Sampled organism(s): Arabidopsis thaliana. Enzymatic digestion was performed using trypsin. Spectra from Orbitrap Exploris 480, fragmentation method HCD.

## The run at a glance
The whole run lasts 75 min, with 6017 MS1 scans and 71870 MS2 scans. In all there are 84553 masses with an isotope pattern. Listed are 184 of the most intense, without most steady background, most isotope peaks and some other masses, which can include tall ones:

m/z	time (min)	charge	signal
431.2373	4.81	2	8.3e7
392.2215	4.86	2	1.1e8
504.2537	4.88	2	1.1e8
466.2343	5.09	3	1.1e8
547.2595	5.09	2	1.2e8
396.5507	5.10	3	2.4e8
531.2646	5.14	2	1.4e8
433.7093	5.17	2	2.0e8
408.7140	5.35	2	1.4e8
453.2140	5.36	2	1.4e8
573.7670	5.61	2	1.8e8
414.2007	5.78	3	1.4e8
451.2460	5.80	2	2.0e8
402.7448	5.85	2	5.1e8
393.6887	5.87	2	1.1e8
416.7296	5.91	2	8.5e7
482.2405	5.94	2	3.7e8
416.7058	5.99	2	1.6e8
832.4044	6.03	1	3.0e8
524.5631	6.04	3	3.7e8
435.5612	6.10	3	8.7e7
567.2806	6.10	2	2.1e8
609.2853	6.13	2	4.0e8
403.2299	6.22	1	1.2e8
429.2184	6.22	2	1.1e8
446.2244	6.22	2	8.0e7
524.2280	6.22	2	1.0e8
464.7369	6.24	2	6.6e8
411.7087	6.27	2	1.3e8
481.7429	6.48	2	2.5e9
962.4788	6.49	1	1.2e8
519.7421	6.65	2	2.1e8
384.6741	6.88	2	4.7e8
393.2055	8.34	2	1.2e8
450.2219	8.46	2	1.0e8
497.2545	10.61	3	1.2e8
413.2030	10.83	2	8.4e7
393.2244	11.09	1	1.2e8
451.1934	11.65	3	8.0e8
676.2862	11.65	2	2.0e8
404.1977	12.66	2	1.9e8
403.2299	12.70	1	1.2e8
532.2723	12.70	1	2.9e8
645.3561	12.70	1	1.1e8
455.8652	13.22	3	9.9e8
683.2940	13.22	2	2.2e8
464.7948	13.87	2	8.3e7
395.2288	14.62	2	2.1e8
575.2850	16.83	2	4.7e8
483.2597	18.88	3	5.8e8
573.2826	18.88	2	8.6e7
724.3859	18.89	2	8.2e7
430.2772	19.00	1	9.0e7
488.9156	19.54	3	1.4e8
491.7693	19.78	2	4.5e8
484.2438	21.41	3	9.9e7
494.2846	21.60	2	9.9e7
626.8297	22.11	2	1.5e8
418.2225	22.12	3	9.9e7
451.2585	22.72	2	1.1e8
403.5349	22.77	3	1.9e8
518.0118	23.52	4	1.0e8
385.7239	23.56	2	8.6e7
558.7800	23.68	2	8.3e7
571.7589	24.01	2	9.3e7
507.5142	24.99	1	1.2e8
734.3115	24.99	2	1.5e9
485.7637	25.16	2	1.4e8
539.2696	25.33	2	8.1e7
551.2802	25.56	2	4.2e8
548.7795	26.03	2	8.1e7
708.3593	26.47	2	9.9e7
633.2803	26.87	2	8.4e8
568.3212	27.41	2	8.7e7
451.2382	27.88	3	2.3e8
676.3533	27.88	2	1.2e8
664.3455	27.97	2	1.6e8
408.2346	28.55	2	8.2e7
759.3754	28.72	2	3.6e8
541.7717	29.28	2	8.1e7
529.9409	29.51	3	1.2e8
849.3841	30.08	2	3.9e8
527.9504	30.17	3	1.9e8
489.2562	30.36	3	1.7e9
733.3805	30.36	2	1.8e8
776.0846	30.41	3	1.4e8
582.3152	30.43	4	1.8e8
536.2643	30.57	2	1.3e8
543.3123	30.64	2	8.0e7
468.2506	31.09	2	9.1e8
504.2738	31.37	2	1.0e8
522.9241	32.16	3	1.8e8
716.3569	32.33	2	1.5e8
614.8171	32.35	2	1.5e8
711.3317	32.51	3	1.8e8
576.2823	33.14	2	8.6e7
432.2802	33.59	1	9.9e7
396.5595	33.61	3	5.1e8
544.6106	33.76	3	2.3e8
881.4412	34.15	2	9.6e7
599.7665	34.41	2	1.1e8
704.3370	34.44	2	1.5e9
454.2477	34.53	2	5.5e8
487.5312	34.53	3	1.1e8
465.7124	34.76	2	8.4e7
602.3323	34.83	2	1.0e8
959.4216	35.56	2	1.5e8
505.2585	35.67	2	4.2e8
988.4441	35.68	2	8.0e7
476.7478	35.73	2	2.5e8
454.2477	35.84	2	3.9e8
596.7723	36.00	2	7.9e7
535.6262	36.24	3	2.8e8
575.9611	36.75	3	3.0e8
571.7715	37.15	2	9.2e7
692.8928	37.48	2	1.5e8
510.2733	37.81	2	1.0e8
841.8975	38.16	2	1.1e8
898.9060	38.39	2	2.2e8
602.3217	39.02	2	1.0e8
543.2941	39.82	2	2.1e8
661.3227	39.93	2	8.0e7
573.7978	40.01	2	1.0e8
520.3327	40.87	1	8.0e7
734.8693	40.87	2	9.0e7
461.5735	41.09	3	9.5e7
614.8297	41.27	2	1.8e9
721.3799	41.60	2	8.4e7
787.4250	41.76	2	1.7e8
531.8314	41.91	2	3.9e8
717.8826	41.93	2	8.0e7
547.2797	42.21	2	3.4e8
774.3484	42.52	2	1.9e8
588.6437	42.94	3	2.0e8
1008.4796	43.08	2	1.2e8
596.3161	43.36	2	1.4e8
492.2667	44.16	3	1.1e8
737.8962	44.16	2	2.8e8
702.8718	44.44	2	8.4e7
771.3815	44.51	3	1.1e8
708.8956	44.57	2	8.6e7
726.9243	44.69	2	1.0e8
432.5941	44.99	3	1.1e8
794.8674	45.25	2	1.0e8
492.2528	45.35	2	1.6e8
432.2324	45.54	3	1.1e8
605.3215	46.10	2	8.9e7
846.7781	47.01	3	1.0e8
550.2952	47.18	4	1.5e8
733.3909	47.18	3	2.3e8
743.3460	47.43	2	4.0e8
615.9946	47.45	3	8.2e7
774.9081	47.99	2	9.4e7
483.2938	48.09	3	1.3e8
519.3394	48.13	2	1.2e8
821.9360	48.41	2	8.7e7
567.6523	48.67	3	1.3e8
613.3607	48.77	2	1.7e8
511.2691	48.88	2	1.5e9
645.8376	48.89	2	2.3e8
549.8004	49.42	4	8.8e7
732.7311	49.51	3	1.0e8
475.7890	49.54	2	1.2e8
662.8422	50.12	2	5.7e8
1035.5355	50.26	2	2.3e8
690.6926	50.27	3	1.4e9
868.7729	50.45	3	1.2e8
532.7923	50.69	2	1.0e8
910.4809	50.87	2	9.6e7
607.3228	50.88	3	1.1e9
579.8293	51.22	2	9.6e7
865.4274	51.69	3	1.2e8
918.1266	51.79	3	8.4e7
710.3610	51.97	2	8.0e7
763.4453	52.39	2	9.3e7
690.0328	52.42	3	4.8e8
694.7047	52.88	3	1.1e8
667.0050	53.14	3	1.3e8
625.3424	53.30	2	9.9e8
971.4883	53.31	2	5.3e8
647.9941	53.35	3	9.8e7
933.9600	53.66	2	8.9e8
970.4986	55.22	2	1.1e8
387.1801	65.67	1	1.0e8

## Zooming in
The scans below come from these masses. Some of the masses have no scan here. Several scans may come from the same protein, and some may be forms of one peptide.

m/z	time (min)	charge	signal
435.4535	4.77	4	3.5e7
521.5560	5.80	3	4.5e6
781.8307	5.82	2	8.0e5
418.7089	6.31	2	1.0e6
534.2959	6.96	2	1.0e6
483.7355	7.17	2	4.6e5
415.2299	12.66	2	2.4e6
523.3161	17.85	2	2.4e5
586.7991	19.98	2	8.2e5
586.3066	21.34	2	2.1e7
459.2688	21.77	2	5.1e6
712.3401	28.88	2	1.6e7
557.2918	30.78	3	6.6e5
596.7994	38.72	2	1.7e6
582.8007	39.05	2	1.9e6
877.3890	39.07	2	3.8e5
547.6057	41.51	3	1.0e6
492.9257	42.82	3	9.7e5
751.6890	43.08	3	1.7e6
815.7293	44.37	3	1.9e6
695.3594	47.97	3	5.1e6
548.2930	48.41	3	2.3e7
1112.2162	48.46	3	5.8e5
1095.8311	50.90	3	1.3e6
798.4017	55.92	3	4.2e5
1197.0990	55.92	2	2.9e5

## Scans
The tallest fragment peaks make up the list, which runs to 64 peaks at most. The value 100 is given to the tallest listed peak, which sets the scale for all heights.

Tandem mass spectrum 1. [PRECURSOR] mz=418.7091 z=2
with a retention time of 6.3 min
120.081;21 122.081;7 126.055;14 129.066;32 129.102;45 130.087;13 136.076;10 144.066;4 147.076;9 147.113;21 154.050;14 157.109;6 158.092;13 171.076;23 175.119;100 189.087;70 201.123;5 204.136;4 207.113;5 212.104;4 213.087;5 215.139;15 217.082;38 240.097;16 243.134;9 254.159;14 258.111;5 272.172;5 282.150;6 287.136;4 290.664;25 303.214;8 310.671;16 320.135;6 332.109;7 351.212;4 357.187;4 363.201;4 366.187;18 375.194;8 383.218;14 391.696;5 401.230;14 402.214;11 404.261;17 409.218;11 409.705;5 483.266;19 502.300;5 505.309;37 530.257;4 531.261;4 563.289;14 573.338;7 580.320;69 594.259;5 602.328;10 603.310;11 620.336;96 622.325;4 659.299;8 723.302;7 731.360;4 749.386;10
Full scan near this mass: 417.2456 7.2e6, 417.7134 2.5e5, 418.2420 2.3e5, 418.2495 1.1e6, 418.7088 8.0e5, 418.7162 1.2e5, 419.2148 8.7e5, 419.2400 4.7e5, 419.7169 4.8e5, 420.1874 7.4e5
Fragment assignments: 175.119 y1, 303.214 y2, 404.261 y3, 505.309 y4, 620.336 y5, 310.671 y5++, 375.194 y6++, 217.082 b2, 332.109 b3, 157.109 y1-H2O, 158.092 y1-NH3, 602.328 y5-H2O, 603.310 y5-NH3, 366.187 y6-H2O++, 189.087 a2, 409.705 precursor-H2O++
Candidate: SEDTTKR
Match probability: 99%
Protein: Ferredoxin-dependent glutamate synthase 1, chloroplastic/mitochondrial (GLU1, Q9ZNZ7)

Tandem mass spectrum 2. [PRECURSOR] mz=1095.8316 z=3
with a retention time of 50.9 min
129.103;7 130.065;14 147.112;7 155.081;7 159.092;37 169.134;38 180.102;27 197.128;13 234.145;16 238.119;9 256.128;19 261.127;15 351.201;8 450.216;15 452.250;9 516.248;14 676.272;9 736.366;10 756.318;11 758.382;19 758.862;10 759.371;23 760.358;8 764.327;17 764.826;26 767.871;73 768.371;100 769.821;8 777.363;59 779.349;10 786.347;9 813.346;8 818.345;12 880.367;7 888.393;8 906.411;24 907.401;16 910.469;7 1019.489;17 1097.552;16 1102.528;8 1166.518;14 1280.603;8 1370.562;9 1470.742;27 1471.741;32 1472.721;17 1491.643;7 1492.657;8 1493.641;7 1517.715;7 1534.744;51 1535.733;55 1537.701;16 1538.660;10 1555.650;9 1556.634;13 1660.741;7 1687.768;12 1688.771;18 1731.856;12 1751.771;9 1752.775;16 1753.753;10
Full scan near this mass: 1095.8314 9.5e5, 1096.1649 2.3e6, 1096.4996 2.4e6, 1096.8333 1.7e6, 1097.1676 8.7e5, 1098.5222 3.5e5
Fragment assignments: 147.112 y1, 234.145 y2, 450.216 y4, 777.363 y7, 906.411 y8, 1019.489 y9, 1166.518 y10, 1534.744 y14, 767.871 y14++, 1555.650 b13, 1751.771 b15, 129.103 y1-H2O, 888.393 y8-H2O, 1102.528 y10-CH4SO, 1470.742 y14-CH4SO, 1517.715 y14-NH3, 758.862 y14-H2O++, 759.371 y14-NH3++, 238.119 GPT-H2O internal, 256.128 GPT internal, 351.201 PVPG internal, 452.250 PVPGT internal, 516.248 PGTLM(+15.99) internal, 159.092 imm(W), 768.371 y14++ M+1, 1471.741 y14-CH4SO M+1, 1752.775 b15 M+1
Candidate: LMDYGFHGPTMSW(+31.99)PVPGTLM(+15.99)IEPTESESK
Match probability: 15%
Alternative assignments: LMDYGFHGPTM(+31.99)SWPVPGTLM(+15.99)IEPTESESK - 15%; LM(+31.99)DYGFHGPTMSWPVPGTLM(+15.99)IEPTESESK - 10%; something unlisted - 60%
Localization is not certain.
Protein: Glycine dehydrogenase (decarboxylating) 1, mitochondrial (GLDP1, Q94B78) (or a close relative), if the peptide is right

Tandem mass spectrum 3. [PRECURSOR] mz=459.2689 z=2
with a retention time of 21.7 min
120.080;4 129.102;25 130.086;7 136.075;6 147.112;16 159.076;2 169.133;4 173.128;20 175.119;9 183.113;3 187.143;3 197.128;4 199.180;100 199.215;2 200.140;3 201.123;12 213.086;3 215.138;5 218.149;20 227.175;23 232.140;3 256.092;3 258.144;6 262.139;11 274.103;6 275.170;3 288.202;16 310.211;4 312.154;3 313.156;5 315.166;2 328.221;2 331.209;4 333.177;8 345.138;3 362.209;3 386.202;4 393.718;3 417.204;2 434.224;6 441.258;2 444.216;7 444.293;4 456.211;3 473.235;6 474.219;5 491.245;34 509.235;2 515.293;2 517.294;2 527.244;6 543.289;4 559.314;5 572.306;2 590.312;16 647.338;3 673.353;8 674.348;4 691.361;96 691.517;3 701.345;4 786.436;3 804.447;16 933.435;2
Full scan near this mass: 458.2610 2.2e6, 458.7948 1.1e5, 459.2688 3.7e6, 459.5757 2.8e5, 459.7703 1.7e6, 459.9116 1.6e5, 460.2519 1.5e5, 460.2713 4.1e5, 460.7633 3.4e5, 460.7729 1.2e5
Fragment assignments: 147.112 y1, 218.149 y2, 333.177 y3, 434.224 y4, 491.245 y5, 590.312 y6, 691.361 y7, 804.447 y8, 227.175 b2, 328.221 b3, 129.102 y1-H2O, 130.086 y1-NH3, 200.140 y2-H2O, 201.123 y2-NH3, 315.166 y3-H2O, 473.235 y5-H2O, 474.219 y5-NH3, 572.306 y6-H2O, 673.353 y7-H2O, 786.436 y8-H2O, 393.718 y8-H2O++, 310.211 b3-H2O, 199.180 a2, 159.076 GT internal, 187.143 IT-CO internal, 197.128 IT-H2O internal, 215.138 IT internal, 256.092 GTD-H2O internal, 258.144 TVG internal, 274.103 GTD internal, 345.138 GTDA internal
Candidate: IITVGTDAK
Match probability: 99%
Protein: Glycine dehydrogenase (decarboxylating) 1, mitochondrial (GLDP1, Q94B78)
Probable second peptide in the scan: RTEGVSSTDIVGR, 3+, precursor 459.58. Ions: 175.119 y1, 232.140 y2, 331.209 y3, 444.216 b4, 444.293 y4, 543.289 b5

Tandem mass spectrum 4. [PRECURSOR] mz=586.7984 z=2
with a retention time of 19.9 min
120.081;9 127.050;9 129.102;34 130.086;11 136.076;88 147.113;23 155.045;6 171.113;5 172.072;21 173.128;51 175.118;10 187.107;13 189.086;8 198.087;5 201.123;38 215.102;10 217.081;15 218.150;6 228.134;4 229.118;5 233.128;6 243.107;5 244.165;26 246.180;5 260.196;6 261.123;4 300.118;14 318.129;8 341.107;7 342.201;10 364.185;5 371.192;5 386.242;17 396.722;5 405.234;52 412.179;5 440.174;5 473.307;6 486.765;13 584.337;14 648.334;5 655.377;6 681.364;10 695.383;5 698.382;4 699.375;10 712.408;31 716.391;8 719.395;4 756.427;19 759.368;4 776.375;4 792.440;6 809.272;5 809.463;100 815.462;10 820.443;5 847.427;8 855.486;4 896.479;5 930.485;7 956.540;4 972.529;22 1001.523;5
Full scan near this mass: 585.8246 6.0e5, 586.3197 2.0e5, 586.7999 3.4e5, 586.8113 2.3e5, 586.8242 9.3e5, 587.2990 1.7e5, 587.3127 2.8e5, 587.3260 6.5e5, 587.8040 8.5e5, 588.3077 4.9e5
Fragment assignments: 147.113 y1, 260.196 y2, 473.307 y4, 716.391 y6, 815.462 y7, 930.485 y8, 1001.523 y9, 172.072 b2, 243.107 b3, 129.102 y1-H2O, 130.086 y1-NH3, 155.045 b2-NH3, 341.107 b4-NH3, 440.174 b5-NH3
Candidate: GNADVQN(+0.98)NVLK
Match probability: 75%
Alternative assignments: GNADVQ(+0.98)NNVLK - 10%; something unlisted - 15%
Localization is not certain.
Protein: Glycine dehydrogenase (decarboxylating) 1, mitochondrial (GLDP1, Q94B78)

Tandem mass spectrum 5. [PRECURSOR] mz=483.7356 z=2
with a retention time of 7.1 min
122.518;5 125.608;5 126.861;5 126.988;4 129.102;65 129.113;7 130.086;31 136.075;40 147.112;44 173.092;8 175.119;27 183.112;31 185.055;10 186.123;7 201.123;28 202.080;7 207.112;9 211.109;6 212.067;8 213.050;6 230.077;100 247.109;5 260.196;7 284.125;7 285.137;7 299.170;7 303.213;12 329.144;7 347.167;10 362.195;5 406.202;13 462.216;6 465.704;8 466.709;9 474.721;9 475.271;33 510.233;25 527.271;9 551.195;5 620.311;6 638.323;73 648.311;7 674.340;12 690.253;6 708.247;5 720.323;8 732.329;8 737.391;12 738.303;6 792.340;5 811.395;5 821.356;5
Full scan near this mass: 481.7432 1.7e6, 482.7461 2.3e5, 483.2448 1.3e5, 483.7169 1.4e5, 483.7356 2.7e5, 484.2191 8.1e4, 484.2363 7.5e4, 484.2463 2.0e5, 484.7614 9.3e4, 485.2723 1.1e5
Fragment assignments: 147.112 y1, 303.213 y2, 638.323 y5, 737.391 y6, 230.077 b2, 329.144 b3, 129.102 y1-H2O, 130.086 y1-NH3, 620.311 y5-H2O, 212.067 b2-H2O, 213.050 b2-NH3, 202.080 a2, 129.113 imm(R), 136.075 imm(Y)
Candidate: DNVYGDRK
Match probability: 98%
Protein: Glycine dehydrogenase (decarboxylating) 1, mitochondrial (GLDP1, Q94B78)

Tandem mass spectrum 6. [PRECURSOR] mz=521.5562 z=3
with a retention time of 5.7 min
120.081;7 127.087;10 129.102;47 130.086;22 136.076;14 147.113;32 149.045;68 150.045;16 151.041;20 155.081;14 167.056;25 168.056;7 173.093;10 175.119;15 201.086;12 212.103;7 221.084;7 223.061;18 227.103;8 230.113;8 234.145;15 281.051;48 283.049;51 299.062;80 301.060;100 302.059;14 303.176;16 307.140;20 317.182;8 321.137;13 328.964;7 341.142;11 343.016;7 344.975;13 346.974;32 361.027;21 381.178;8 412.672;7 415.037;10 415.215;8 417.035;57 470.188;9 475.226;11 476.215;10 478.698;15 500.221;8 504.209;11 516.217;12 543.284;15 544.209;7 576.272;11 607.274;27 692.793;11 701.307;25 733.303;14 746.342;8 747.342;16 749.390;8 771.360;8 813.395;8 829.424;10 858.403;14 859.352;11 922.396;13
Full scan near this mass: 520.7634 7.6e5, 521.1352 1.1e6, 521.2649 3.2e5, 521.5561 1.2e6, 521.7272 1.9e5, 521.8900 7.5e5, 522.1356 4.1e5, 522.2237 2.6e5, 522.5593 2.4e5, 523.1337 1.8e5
Fragment assignments: 147.113 y1, 234.145 y2, 381.178 y3, 607.274 y5, 922.396 y8, 733.303 y13++, 155.081 b2, 212.103 b3, 341.142 b4, 504.209 b5, 321.137 b6++, 478.698 b9++, 129.102 y1-H2O, 130.086 y1-NH3, 317.182 y3-CH4SO, 771.360 y7-CH4SO, 701.307 y13-CH4SO++, 412.672 b8-H2O++, 470.188 b9-NH3++, 127.087 a2, 476.215 a5, 500.221 precursor-CH4SO+++, 136.076 imm(Y)
Candidate: PGGEYHSNNPEM(+15.99)SK
Match probability: 99%
Protein: Ferredoxin-dependent glutamate synthase 1, chloroplastic/mitochondrial (GLU1, Q9ZNZ7)

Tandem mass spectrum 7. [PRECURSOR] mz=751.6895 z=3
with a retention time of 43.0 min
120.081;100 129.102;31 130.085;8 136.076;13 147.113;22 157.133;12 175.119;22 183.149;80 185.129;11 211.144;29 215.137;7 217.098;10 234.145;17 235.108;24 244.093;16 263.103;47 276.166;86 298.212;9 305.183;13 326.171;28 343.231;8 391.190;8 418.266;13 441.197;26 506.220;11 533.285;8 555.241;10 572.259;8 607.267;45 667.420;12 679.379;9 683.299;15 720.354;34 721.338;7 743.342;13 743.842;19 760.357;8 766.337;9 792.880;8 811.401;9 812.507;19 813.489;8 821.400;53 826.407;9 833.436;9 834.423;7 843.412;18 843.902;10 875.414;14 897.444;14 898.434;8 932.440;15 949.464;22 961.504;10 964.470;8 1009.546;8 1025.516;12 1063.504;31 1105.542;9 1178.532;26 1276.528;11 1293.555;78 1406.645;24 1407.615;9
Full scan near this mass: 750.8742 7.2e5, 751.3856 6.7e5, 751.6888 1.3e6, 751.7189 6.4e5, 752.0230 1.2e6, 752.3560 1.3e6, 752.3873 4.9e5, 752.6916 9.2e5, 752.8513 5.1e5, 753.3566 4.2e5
Fragment assignments: 147.113 y1, 234.145 y2, 305.183 y3, 418.266 y4, 533.285 y5, 760.357 y13++, 875.414 y15++, 263.103 b2, 129.102 y1-H2O, 130.085 y1-NH3, 898.434 y8-H2O, 843.412 y15-CH4SO++, 235.108 a2, 244.093 DAG internal, 120.081 imm(F)
Candidate: FDAGLTESQM(+15.99)IQHM(+15.99)VDLASK
Match probability: 90%
Protein: Glycine dehydrogenase (decarboxylating) 1, mitochondrial (GLDP1, Q94B78)

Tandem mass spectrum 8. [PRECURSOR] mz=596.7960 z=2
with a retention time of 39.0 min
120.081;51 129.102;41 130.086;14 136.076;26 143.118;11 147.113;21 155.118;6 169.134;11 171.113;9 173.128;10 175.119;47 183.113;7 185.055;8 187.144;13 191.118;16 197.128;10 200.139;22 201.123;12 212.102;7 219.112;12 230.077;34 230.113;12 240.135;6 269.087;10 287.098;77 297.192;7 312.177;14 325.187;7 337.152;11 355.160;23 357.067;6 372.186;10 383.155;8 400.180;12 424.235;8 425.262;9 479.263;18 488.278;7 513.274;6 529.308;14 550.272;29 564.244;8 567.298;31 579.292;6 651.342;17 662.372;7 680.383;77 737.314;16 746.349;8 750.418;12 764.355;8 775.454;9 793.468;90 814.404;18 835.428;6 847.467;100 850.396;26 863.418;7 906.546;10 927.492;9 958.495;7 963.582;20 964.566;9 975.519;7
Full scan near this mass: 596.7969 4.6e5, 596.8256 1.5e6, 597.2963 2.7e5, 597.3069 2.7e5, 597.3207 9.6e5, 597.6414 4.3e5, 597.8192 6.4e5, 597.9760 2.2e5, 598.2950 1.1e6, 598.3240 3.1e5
Fragment assignments: 147.113 y1, 737.314 y5, 850.396 y6, 230.113 b3, 129.102 y1-H2O, 130.086 y1-NH3, 212.102 b3-H2O, 325.187 b4-H2O
Candidate: GATILNEW(+31.99)EK
Match probability: 35%
Alternative assignments: something unlisted - 65%
Protein: Ferredoxin-dependent glutamate synthase 1, chloroplastic/mitochondrial (GLU1, Q9ZNZ7), if the peptide is right

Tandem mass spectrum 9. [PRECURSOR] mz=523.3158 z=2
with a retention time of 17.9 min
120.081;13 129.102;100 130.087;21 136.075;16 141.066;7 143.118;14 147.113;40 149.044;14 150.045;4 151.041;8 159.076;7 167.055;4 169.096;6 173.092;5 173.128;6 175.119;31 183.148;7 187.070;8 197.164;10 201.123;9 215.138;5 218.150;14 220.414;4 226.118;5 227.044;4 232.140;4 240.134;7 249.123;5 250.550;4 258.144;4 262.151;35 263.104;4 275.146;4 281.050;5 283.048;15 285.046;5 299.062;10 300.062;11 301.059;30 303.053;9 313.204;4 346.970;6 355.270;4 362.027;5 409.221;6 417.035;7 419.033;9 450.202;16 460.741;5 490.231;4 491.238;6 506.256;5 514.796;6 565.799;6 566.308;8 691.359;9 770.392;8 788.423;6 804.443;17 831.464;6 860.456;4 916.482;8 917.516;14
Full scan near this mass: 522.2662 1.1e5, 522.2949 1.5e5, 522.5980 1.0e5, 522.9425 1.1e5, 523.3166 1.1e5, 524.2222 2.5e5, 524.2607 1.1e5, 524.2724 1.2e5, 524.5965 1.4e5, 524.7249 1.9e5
Relative to scan 3, the neutral mass is about 128.09 Da heavier. Recurring here: that scan's y1, y2, y5, y7 and y8. Moved by the same mass: scan 3's b2 to 355.270 (b3 here).
Fragment assignments: 147.113 y1, 218.150 y2, 491.238 y5, 691.359 y7, 804.443 y8, 355.270 b3, 129.102 y1-H2O, 130.087 y1-NH3, 201.123 y2-NH3, 514.796 precursor-NH3++, 240.134 TVG-H2O internal, 258.144 TVG internal
Candidate: KIITVGTDAK
Match probability: 99%
Protein: Glycine dehydrogenase (decarboxylating) 1, mitochondrial (GLDP1, Q94B78)

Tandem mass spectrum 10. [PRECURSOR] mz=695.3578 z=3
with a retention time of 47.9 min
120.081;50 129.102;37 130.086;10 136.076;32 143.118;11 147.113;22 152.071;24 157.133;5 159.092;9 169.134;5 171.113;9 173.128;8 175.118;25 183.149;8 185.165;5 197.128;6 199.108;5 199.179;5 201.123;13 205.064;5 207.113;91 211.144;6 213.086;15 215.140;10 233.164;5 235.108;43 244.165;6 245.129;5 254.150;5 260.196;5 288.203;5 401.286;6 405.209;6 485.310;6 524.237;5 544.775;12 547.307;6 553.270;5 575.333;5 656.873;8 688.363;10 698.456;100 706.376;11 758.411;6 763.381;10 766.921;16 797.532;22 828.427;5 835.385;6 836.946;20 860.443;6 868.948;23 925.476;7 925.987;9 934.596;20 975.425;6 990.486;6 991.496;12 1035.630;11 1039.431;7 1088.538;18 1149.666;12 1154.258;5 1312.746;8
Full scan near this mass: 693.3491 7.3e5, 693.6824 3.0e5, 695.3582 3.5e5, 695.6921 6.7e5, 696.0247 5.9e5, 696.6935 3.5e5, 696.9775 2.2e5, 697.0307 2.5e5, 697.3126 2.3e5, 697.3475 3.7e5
Fragment assignments: 175.118 y1, 288.203 y2, 401.286 y3, 698.456 y6, 797.532 y7, 934.596 y8, 1035.630 y9, 1149.666 y10, 575.333 y10++, 1312.746 y11, 656.873 y11++, 766.921 y13++, 868.948 y15++, 925.476 y16++, 235.108 b2, 405.209 b4, 758.411 y13-NH3++, 836.946 y15-CH4SO++, 860.443 y15-NH3++, 207.113 a2, 143.118 IG-CO internal, 169.134 VP-CO internal, 171.113 IG internal, 173.128 TV-CO internal, 197.128 VP internal, 199.108 PT internal, 201.123 TV internal, 205.064 GM(+15.99) internal, 120.081 imm(F), 136.076 imm(Y)
Candidate: SFIGM(+15.99)GYYNTHVPTVILR
Match probability: 99%
Protein: Glycine dehydrogenase (decarboxylating) 1, mitochondrial (GLDP1, Q94B78)

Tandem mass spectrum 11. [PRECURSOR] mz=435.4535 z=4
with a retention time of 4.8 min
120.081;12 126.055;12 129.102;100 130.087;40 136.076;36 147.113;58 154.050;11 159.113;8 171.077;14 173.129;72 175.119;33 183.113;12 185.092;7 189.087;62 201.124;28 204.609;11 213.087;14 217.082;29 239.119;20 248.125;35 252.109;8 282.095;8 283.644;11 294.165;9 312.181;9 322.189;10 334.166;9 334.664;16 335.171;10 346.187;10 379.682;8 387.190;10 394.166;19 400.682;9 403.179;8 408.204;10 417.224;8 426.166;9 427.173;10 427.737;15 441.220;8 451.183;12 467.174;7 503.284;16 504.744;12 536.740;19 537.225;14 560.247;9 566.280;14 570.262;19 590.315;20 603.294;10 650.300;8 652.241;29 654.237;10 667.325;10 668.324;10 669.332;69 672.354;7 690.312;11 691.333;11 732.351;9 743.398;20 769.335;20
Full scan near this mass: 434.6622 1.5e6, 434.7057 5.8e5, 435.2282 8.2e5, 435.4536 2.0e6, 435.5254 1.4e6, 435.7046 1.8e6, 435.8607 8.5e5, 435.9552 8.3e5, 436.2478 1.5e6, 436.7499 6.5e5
Fragment assignments: 147.113 y1, 603.294 y5, 536.740 y9++, 294.165 b2, 204.609 b3++, 248.125 b4++, 566.280 b5, 283.644 b5++, 667.325 b6, 334.166 b6++, 129.102 y1-H2O, 130.087 y1-NH3, 201.124 y2-NH3, 504.744 y9-CH4SO++, 239.119 b4-H2O++, 650.300 b6-NH3, 560.247 b10-NH3++
Candidate: RHNSATPDEQTHM(+15.99)AK
Match probability: 99%
Protein: Glycine dehydrogenase (decarboxylating) 1, mitochondrial (GLDP1, Q94B78)

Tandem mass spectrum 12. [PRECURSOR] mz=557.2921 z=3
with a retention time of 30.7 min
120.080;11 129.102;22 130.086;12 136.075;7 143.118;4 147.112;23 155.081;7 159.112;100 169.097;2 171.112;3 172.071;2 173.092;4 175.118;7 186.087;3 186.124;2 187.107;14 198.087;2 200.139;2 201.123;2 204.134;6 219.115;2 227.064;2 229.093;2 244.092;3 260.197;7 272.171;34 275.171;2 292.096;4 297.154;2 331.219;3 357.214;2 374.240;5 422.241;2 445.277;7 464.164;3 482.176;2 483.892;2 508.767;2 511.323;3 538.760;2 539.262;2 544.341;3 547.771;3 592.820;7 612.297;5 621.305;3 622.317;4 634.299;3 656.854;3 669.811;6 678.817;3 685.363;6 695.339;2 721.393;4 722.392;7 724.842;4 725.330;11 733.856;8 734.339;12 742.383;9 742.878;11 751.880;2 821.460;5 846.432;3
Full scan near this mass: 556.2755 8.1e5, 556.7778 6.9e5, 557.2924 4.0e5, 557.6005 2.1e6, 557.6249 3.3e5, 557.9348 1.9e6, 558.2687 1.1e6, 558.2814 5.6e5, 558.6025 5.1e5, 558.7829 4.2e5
Fragment assignments: 175.118 y1, 331.219 y2, 592.820 y10++, 656.854 y12++, 685.363 y13++, 742.383 y14++, 187.107 b2, 169.097 b2-H2O, 159.112 a2, 186.087 GGA internal, 229.093 NGG internal, 297.154 PAQ internal, 742.878 y14++ M+1
Candidate: SVNGGAPAQTILDDRR
Match probability: 90%
Protein: Dynein light chain (DL4005W, Q84VW0)
Probable second peptide in the scan: GSM(+15.99)VVEAFAGK, 2+, precursor 556.28. Ions: 147.112 y1, 204.134 y2, 275.171 y3, 292.096 b3, 422.241 y4, 622.317 y6

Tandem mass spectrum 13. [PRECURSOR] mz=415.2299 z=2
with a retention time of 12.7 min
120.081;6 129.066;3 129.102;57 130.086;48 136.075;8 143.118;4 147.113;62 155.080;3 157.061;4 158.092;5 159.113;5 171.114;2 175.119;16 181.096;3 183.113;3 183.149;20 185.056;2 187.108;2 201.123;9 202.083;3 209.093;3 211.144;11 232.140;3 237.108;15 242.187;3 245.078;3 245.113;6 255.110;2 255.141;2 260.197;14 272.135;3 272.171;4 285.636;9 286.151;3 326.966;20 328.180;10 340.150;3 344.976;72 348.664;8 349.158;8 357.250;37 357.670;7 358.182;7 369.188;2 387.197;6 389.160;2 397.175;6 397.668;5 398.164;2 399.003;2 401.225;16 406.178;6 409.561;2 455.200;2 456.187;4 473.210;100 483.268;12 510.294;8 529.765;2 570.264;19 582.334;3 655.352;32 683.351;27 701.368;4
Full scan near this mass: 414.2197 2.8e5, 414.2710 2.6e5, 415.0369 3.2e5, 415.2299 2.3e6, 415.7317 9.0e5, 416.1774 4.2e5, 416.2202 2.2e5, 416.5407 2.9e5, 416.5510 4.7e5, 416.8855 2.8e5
Fragment assignments: 147.113 y1, 260.197 y2, 357.250 y3, 358.182 b3, 473.210 b4, 237.108 b4++, 570.264 b5, 285.636 b5++, 683.351 b6, 129.102 y1-H2O, 130.086 y1-NH3, 242.187 y2-H2O, 455.200 b4-H2O, 456.187 b4-NH3, 655.352 a6, 183.149 PI-CO internal, 202.083 NS internal, 211.144 PI internal
Candidate: RNSDPIK
Match probability: 75%
Alternative assignments: something unlisted - 25%
Protein: Protein IQ-DOMAIN 5 (IQD5, F4J061), if the peptide is right

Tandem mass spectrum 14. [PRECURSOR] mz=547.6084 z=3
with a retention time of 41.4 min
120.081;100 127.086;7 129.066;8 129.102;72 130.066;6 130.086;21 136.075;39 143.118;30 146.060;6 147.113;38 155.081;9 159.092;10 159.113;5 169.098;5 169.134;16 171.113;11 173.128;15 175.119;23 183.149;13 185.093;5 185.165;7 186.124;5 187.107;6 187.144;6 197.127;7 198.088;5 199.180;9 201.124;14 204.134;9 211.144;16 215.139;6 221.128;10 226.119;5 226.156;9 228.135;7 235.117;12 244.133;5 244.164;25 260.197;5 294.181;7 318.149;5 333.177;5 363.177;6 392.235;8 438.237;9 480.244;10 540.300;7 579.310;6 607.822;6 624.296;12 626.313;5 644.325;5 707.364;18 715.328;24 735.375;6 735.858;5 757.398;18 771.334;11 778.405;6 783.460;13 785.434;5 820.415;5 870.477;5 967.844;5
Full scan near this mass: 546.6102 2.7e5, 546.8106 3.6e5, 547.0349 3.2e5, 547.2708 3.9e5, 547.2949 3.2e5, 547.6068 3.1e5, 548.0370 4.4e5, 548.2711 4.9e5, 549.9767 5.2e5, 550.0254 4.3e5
Fragment assignments: 147.113 y1, 169.098 y2++, 438.237 y3, 624.296 y5, 771.334 y6, 129.066 b2, 226.119 b3, 363.177 b4, 644.325 b7, 757.398 b8, 870.477 b9, 129.102 y1-H2O, 130.086 y1-NH3, 820.415 y7-CH4SO, 626.313 b7-H2O, 159.092 imm(W)
Candidate: GAPHPPSLLM(+15.99)ADTW(+3.99)K
Match probability: 90%
Protein: Glycine dehydrogenase (decarboxylating) 1, mitochondrial (GLDP1, Q94B78) (or a close relative)

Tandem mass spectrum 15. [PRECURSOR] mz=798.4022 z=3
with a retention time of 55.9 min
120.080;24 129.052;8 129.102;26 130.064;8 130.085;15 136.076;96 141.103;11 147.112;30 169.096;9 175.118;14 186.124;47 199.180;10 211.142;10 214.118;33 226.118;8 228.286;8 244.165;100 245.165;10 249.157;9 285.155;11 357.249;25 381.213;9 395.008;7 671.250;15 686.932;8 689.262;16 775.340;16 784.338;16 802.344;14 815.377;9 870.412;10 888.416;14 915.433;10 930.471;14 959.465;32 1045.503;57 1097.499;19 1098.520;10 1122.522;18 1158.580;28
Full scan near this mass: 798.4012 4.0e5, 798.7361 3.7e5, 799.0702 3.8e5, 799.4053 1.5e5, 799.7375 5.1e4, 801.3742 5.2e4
Fragment assignments: 147.112 y1, 244.165 y2, 357.249 y3, 930.471 y8, 1045.503 y9, 1158.580 y10, 214.118 b2, 285.155 b3, 775.340 b9, 888.416 b10, 959.465 b11, 1122.522 b12, 129.102 y1-H2O, 130.085 y1-NH3, 870.412 b10-H2O, 186.124 a2, 211.142 LP internal, 136.076 imm(Y)
Candidate: NVAAGM(+15.99)TGGLAYLLDEDDTLLPK
Match probability: 99%
Protein: Ferredoxin-dependent glutamate synthase 1, chloroplastic/mitochondrial (GLU1, Q9ZNZ7)

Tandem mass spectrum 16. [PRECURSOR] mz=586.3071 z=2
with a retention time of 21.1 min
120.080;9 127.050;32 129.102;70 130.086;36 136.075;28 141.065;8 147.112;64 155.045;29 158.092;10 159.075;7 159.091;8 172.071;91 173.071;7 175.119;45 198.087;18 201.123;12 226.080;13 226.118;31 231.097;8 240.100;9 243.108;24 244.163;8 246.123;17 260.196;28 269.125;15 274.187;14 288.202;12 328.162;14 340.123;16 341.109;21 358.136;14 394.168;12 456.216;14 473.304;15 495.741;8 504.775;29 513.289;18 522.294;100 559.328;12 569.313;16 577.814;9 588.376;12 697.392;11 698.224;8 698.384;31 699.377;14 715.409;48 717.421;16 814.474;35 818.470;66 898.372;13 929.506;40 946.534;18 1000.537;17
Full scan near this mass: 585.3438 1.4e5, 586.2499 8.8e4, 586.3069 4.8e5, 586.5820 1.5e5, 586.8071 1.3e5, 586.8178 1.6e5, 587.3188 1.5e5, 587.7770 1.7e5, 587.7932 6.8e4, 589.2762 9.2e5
Fragment assignments: 147.112 y1, 260.196 y2, 473.304 y4, 715.409 y6, 814.474 y7, 929.506 y8, 1000.537 y9, 172.071 b2, 243.108 b3, 358.136 b4, 129.102 y1-H2O, 130.086 y1-NH3, 698.384 y6-NH3, 155.045 b2-NH3, 226.080 b3-NH3, 340.123 b4-H2O, 341.109 b4-NH3, 328.162 NNV internal, 456.216 VQNN internal
Candidate: GNADVQNNVLK
Match probability: 99%
Protein: Glycine dehydrogenase (decarboxylating) 1, mitochondrial (GLDP1, Q94B78)

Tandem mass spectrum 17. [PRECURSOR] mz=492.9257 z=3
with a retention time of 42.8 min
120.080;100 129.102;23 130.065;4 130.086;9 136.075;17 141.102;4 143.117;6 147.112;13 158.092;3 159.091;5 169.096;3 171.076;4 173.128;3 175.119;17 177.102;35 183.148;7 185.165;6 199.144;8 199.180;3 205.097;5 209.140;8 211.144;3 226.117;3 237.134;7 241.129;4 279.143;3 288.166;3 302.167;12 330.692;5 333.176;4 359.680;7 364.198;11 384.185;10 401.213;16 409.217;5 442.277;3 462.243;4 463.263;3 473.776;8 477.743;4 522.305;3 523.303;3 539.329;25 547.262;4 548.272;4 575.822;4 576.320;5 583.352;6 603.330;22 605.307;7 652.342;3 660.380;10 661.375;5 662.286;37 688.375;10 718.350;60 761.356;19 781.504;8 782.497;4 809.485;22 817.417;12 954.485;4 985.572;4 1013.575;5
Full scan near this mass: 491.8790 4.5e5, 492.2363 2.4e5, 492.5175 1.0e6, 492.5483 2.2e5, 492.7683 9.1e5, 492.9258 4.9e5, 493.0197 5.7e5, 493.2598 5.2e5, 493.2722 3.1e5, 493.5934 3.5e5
Fragment assignments: 175.119 y1, 603.330 y5, 302.167 y5++, 547.262 b4, 662.286 b5, 761.356 b6, 158.092 y1-NH3, 442.277 y4-CH4SO, 539.329 y5-CH4SO, 120.080 imm(F)
Candidate: DRFQDVLPAM(+15.99)IR
Match probability: 90%
Protein: Emb2734 (AXX17_At5g19740, A0A178UQ41)

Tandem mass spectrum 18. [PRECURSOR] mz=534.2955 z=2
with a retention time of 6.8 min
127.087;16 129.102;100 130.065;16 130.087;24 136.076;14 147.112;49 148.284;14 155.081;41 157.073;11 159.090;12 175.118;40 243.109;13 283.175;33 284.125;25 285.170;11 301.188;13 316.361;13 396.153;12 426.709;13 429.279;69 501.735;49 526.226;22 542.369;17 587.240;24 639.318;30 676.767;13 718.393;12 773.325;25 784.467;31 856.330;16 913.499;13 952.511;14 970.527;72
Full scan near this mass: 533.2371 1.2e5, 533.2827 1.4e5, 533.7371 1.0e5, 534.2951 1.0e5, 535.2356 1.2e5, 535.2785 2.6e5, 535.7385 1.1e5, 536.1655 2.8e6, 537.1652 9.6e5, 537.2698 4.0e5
Fragment assignments: 147.112 y1, 429.279 y4, 542.369 y5, 784.467 y8, 913.499 y9, 970.527 y10, 155.081 b2, 284.125 b3, 526.226 b6, 639.318 b7, 129.102 y1-H2O, 130.087 y1-NH3, 952.511 y10-H2O, 127.087 a2, 243.109 GGQ internal, 283.175 PGK internal
Candidate: PGEGGQLPGKK
Match probability: 99%
Protein: Ferredoxin-dependent glutamate synthase 1, chloroplastic/mitochondrial (GLU1, Q9ZNZ7) (or a close relative)

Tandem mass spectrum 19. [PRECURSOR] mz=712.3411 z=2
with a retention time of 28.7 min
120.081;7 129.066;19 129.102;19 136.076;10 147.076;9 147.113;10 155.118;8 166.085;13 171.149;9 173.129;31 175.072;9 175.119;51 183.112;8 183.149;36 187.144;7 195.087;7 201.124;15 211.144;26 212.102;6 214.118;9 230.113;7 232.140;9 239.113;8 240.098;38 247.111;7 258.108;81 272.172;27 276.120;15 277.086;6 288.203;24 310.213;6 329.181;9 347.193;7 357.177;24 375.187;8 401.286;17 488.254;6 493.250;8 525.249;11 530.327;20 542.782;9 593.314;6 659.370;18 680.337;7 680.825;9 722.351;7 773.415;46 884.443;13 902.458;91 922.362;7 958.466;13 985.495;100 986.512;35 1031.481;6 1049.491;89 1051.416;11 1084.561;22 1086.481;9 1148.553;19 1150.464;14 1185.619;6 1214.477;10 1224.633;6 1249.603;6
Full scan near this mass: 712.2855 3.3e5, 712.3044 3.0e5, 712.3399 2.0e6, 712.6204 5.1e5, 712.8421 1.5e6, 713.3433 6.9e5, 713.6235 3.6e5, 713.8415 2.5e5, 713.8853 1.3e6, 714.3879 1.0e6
Fragment assignments: 175.119 y1, 288.203 y2, 401.286 y3, 530.327 y4, 659.370 y5, 773.415 y6, 902.458 y7, 1049.491 y8, 525.249 y8++, 1148.553 y9, 1249.603 y10, 175.072 b2, 276.120 b3, 375.187 b4, 884.443 y7-H2O, 985.495 y8-CH4SO, 1031.481 y8-H2O, 493.250 y8-CH4SO++, 1084.561 y9-CH4SO, 258.108 b3-H2O, 357.177 b4-H2O, 147.076 a2, 347.193 a4, 680.337 precursor-CH4SO++, 173.129 TV-CO internal, 183.112 TV-H2O internal, 201.124 TV internal, 247.111 VM(+15.99) internal, 277.086 M(+15.99)E internal
Candidate: SSTVM(+15.99)ENEEILR
Match probability: 99%
Protein: Ferredoxin-dependent glutamate synthase 1, chloroplastic/mitochondrial (GLU1, Q9ZNZ7)

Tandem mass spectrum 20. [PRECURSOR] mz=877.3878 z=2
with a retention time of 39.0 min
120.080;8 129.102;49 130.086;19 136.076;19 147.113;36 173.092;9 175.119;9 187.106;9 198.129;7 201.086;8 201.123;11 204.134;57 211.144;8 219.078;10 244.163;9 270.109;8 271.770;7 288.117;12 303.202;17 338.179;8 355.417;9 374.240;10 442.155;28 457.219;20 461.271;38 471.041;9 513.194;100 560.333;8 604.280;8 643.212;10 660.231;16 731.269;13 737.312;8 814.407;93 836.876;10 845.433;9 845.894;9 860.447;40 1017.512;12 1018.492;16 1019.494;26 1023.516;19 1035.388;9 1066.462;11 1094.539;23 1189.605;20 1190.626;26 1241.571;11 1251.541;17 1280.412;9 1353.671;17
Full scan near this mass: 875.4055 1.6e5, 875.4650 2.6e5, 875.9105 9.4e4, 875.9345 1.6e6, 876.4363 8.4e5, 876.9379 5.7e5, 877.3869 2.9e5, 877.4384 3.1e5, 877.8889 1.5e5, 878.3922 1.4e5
Fragment assignments: 147.113 y1, 204.134 y2, 303.202 y3, 374.240 y4, 461.271 y5, 560.333 y6, 860.447 y9, 1023.516 y10, 1094.539 y11, 1241.571 y12, 442.155 b4, 513.194 b5, 660.231 b6, 731.269 b7, 129.102 y1-H2O, 130.086 y1-NH3, 187.106 y2-NH3, 219.078 AM(+15.99) internal, 136.076 imm(Y)
Candidate: (-17.03)-QSENAM(+15.99)AYDNAVSAVGK
Match probability: 99%
Protein: Emb2734 (AXX17_At5g19740, A0A178UQ41)

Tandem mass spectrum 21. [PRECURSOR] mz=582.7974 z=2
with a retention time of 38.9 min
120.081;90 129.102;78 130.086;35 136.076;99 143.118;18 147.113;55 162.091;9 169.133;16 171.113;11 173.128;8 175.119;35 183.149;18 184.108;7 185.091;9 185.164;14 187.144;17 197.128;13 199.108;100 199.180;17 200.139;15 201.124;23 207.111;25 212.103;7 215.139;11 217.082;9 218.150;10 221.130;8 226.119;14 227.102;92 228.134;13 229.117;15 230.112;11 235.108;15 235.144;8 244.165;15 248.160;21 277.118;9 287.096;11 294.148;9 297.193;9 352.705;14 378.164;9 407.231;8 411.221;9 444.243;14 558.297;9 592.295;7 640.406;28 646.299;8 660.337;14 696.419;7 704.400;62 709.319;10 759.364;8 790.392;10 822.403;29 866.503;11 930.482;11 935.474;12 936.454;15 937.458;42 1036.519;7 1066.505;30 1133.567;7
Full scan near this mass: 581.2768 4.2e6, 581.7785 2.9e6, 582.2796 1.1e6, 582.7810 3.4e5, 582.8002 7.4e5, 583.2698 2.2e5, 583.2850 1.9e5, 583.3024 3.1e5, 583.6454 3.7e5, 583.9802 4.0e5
Fragment assignments: 147.113 y1, 709.319 y5, 822.403 y6, 935.474 y7, 1036.519 y8, 230.112 b3, 129.102 y1-H2O, 130.086 y1-NH3, 212.103 b3-H2O
Candidate: GATILNEW(+3.99)EK
Match probability: 35%
Alternative assignments: something unlisted - 65%
Protein: Ferredoxin-dependent glutamate synthase 1, chloroplastic/mitochondrial (GLU1, Q9ZNZ7), if the peptide is right

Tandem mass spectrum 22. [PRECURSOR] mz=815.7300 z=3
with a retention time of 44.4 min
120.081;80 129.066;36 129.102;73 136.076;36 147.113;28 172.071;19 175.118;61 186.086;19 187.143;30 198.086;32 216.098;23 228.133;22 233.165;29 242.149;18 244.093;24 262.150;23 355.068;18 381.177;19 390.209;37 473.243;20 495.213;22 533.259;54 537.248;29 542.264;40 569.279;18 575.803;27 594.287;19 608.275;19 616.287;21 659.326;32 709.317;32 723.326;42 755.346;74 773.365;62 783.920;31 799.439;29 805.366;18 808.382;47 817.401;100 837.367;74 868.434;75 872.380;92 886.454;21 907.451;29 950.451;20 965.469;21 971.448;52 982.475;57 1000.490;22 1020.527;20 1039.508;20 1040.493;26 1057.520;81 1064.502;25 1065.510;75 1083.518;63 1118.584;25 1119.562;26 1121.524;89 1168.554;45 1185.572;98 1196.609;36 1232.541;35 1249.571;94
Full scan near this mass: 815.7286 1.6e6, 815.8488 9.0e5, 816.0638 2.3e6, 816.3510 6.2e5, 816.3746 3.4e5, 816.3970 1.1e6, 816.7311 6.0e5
Fragment assignments: 175.118 y1, 262.150 y2, 390.209 y3, 537.248 y4, 723.326 y5, 837.367 y6, 950.451 y7, 1064.502 y8, 1121.524 y9, 1249.571 y10, 569.279 b5, 755.346 b7, 868.434 b8, 982.475 b9, 1083.518 b10, 542.264 b10++, 1196.609 b11, 473.243 y4-CH4SO, 659.326 y5-CH4SO, 773.365 y6-CH4SO, 886.454 y7-CH4SO, 1000.490 y8-CH4SO, 1057.520 y9-CH4SO, 1185.572 y10-CH4SO, 1232.541 y10-NH3, 616.287 y10-H2O++, 1065.510 b10-H2O, 533.259 b10-H2O++, 233.165 a2, 172.071 NG internal, 186.086 QG internal, 198.086 NT-H2O internal, 216.098 NT internal, 228.133 IN internal, 242.149 IQ internal, 120.081 imm(F)
Candidate: FLGHNGEINTIQGNLNWM(+15.99)QSR
Match probability: 99%
Protein: Ferredoxin-dependent glutamate synthase 1, chloroplastic/mitochondrial (GLU1, Q9ZNZ7)

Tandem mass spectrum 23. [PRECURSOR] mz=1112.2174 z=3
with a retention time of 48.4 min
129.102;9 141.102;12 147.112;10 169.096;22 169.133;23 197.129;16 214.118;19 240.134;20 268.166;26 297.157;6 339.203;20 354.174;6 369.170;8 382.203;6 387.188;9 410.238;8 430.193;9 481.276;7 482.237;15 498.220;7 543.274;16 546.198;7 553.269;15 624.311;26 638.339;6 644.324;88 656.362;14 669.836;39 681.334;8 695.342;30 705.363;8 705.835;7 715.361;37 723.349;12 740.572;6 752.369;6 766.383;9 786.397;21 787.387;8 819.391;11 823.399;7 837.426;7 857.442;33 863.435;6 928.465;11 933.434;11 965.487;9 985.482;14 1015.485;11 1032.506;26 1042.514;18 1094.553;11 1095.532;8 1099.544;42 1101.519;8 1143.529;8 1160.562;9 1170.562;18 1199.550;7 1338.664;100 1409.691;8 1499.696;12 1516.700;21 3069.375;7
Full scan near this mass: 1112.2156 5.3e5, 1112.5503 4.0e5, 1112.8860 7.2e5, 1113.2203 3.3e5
Fragment assignments: 147.112 y1, 644.324 y6, 715.361 y7, 786.397 y8, 857.442 y9, 928.465 y10, 1042.514 y12, 1099.544 y13, 1170.562 y14, 1338.664 y16, 669.836 y16++, 1409.691 y17, 214.118 b2, 430.193 b4, 543.274 b5, 656.362 b6, 819.391 b7, 933.434 b8, 1032.506 b9, 1160.562 b11, 1516.700 b17, 129.102 y1-H2O, 387.188 y3-H2O, 965.487 y24-NH3++, 297.157 b3-H2O, 1015.485 b9-NH3, 1143.529 b11-NH3, 141.102 AP-CO internal, 169.096 AP internal, 169.133 PV-CO internal, 197.129 PV internal, 240.134 AAP internal, 268.166 APV internal, 339.203 APVA internal, 354.174 PAAGG internal, 410.238 PVAAA internal, 481.276 PVAAAA internal, 498.220 PAAEE internal
Candidate: NVTDLIM(+31.99)NVGAGGGGGAPVAAAAPAAGGGAAAAPAAEEK
Match probability: 90%
Protein: Large ribosomal subunit protein P1w (RPP1A, Q8LCW9)

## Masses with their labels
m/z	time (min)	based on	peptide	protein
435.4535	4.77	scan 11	RHNSATPDEQTHM(+15.99)AK	GLDP1
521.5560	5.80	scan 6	PGGEYHSNNPEM(+15.99)SK	GLU1
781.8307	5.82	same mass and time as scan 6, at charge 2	PGGEYHSNNPEM(+15.99)SK	GLU1
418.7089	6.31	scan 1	SEDTTKR	GLU1
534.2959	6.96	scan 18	PGEGGQLPGKK	GLU1 (or a close relative)
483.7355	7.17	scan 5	DNVYGDRK	GLDP1
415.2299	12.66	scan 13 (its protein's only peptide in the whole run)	RNSDPIK (uncertain)	IQD5, if the peptide is right (rests on one peptide)
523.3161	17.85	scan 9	KIITVGTDAK	GLDP1
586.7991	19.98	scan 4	GNADVQN(+0.98)NVLK (site uncertain)	GLDP1
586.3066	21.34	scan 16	GNADVQNNVLK	GLDP1
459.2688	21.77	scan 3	IITVGTDAK	GLDP1
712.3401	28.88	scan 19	SSTVM(+15.99)ENEEILR	GLU1
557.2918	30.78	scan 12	SVNGGAPAQTILDDRR	Dynein light chain (Q84VW0)
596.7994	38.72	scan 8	GATILNEW(+31.99)EK (only a guess)	GLU1, if the peptide is right
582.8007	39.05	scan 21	GATILNEW(+3.99)EK (only a guess)	GLU1, if the peptide is right
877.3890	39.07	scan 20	(-17.03)-QSENAM(+15.99)AYDNAVSAVGK	Emb2734 (A0A178UQ41)
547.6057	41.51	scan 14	GAPHPPSLLM(+15.99)ADTW(+3.99)K	GLDP1 (or a close relative)
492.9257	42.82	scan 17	DRFQDVLPAM(+15.99)IR	Emb2734 (A0A178UQ41)
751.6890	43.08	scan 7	FDAGLTESQM(+15.99)IQHM(+15.99)VDLASK	GLDP1
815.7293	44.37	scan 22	FLGHNGEINTIQGNLNWM(+15.99)QSR	GLU1
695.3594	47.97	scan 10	SFIGM(+15.99)GYYNTHVPTVILR	GLDP1
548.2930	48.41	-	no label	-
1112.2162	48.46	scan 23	NVTDLIM(+31.99)NVGAGGGGGAPVAAAAPAAGGGAAAAPAAEEK	RPP1A
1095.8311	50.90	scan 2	LMDYGFHGPTMSW(+31.99)PVPGTLM(+15.99)IEPTESESK (only a guess)	GLDP1 (or a close relative), if the peptide is right
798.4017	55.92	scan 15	NVAAGM(+15.99)TGGLAYLLDEDDTLLPK	GLU1
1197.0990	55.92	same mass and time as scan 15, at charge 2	NVAAGM(+15.99)TGGLAYLLDEDDTLLPK	GLU1

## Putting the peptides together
- Scans 1, 6, 15, 18, 19 and 22: 6 peptides of Ferredoxin-dependent glutamate synthase 1, chloroplastic/mitochondrial (GLU1, Q9ZNZ7). These scans cover residues 333-353, 543-554, 884-890, 901-914, 1073-1083 and 1519-1541 of its 1622 residues. 1 of the peptides could also come from a close relative. Scans 8 and 21 may belong here too.
- Scans 3, 4, 5, 7, 9, 10, 11, 14 and 16: 8 peptides of Glycine dehydrogenase (decarboxylating) 1, mitochondrial (GLDP1, Q94B78). These scans cover residues 82-96, 125-144, 150-167, 684-693, 959-984 and 1012-1019 of its 1037 residues. 1 of the peptides could also come from a close relative. Scan 2 may belong here too.
- Scans 17 and 20: 2 peptides of Emb2734 (AXX17_At5g19740, A0A178UQ41). These scans cover residues 224-235 and 981-997 of its 1116 residues.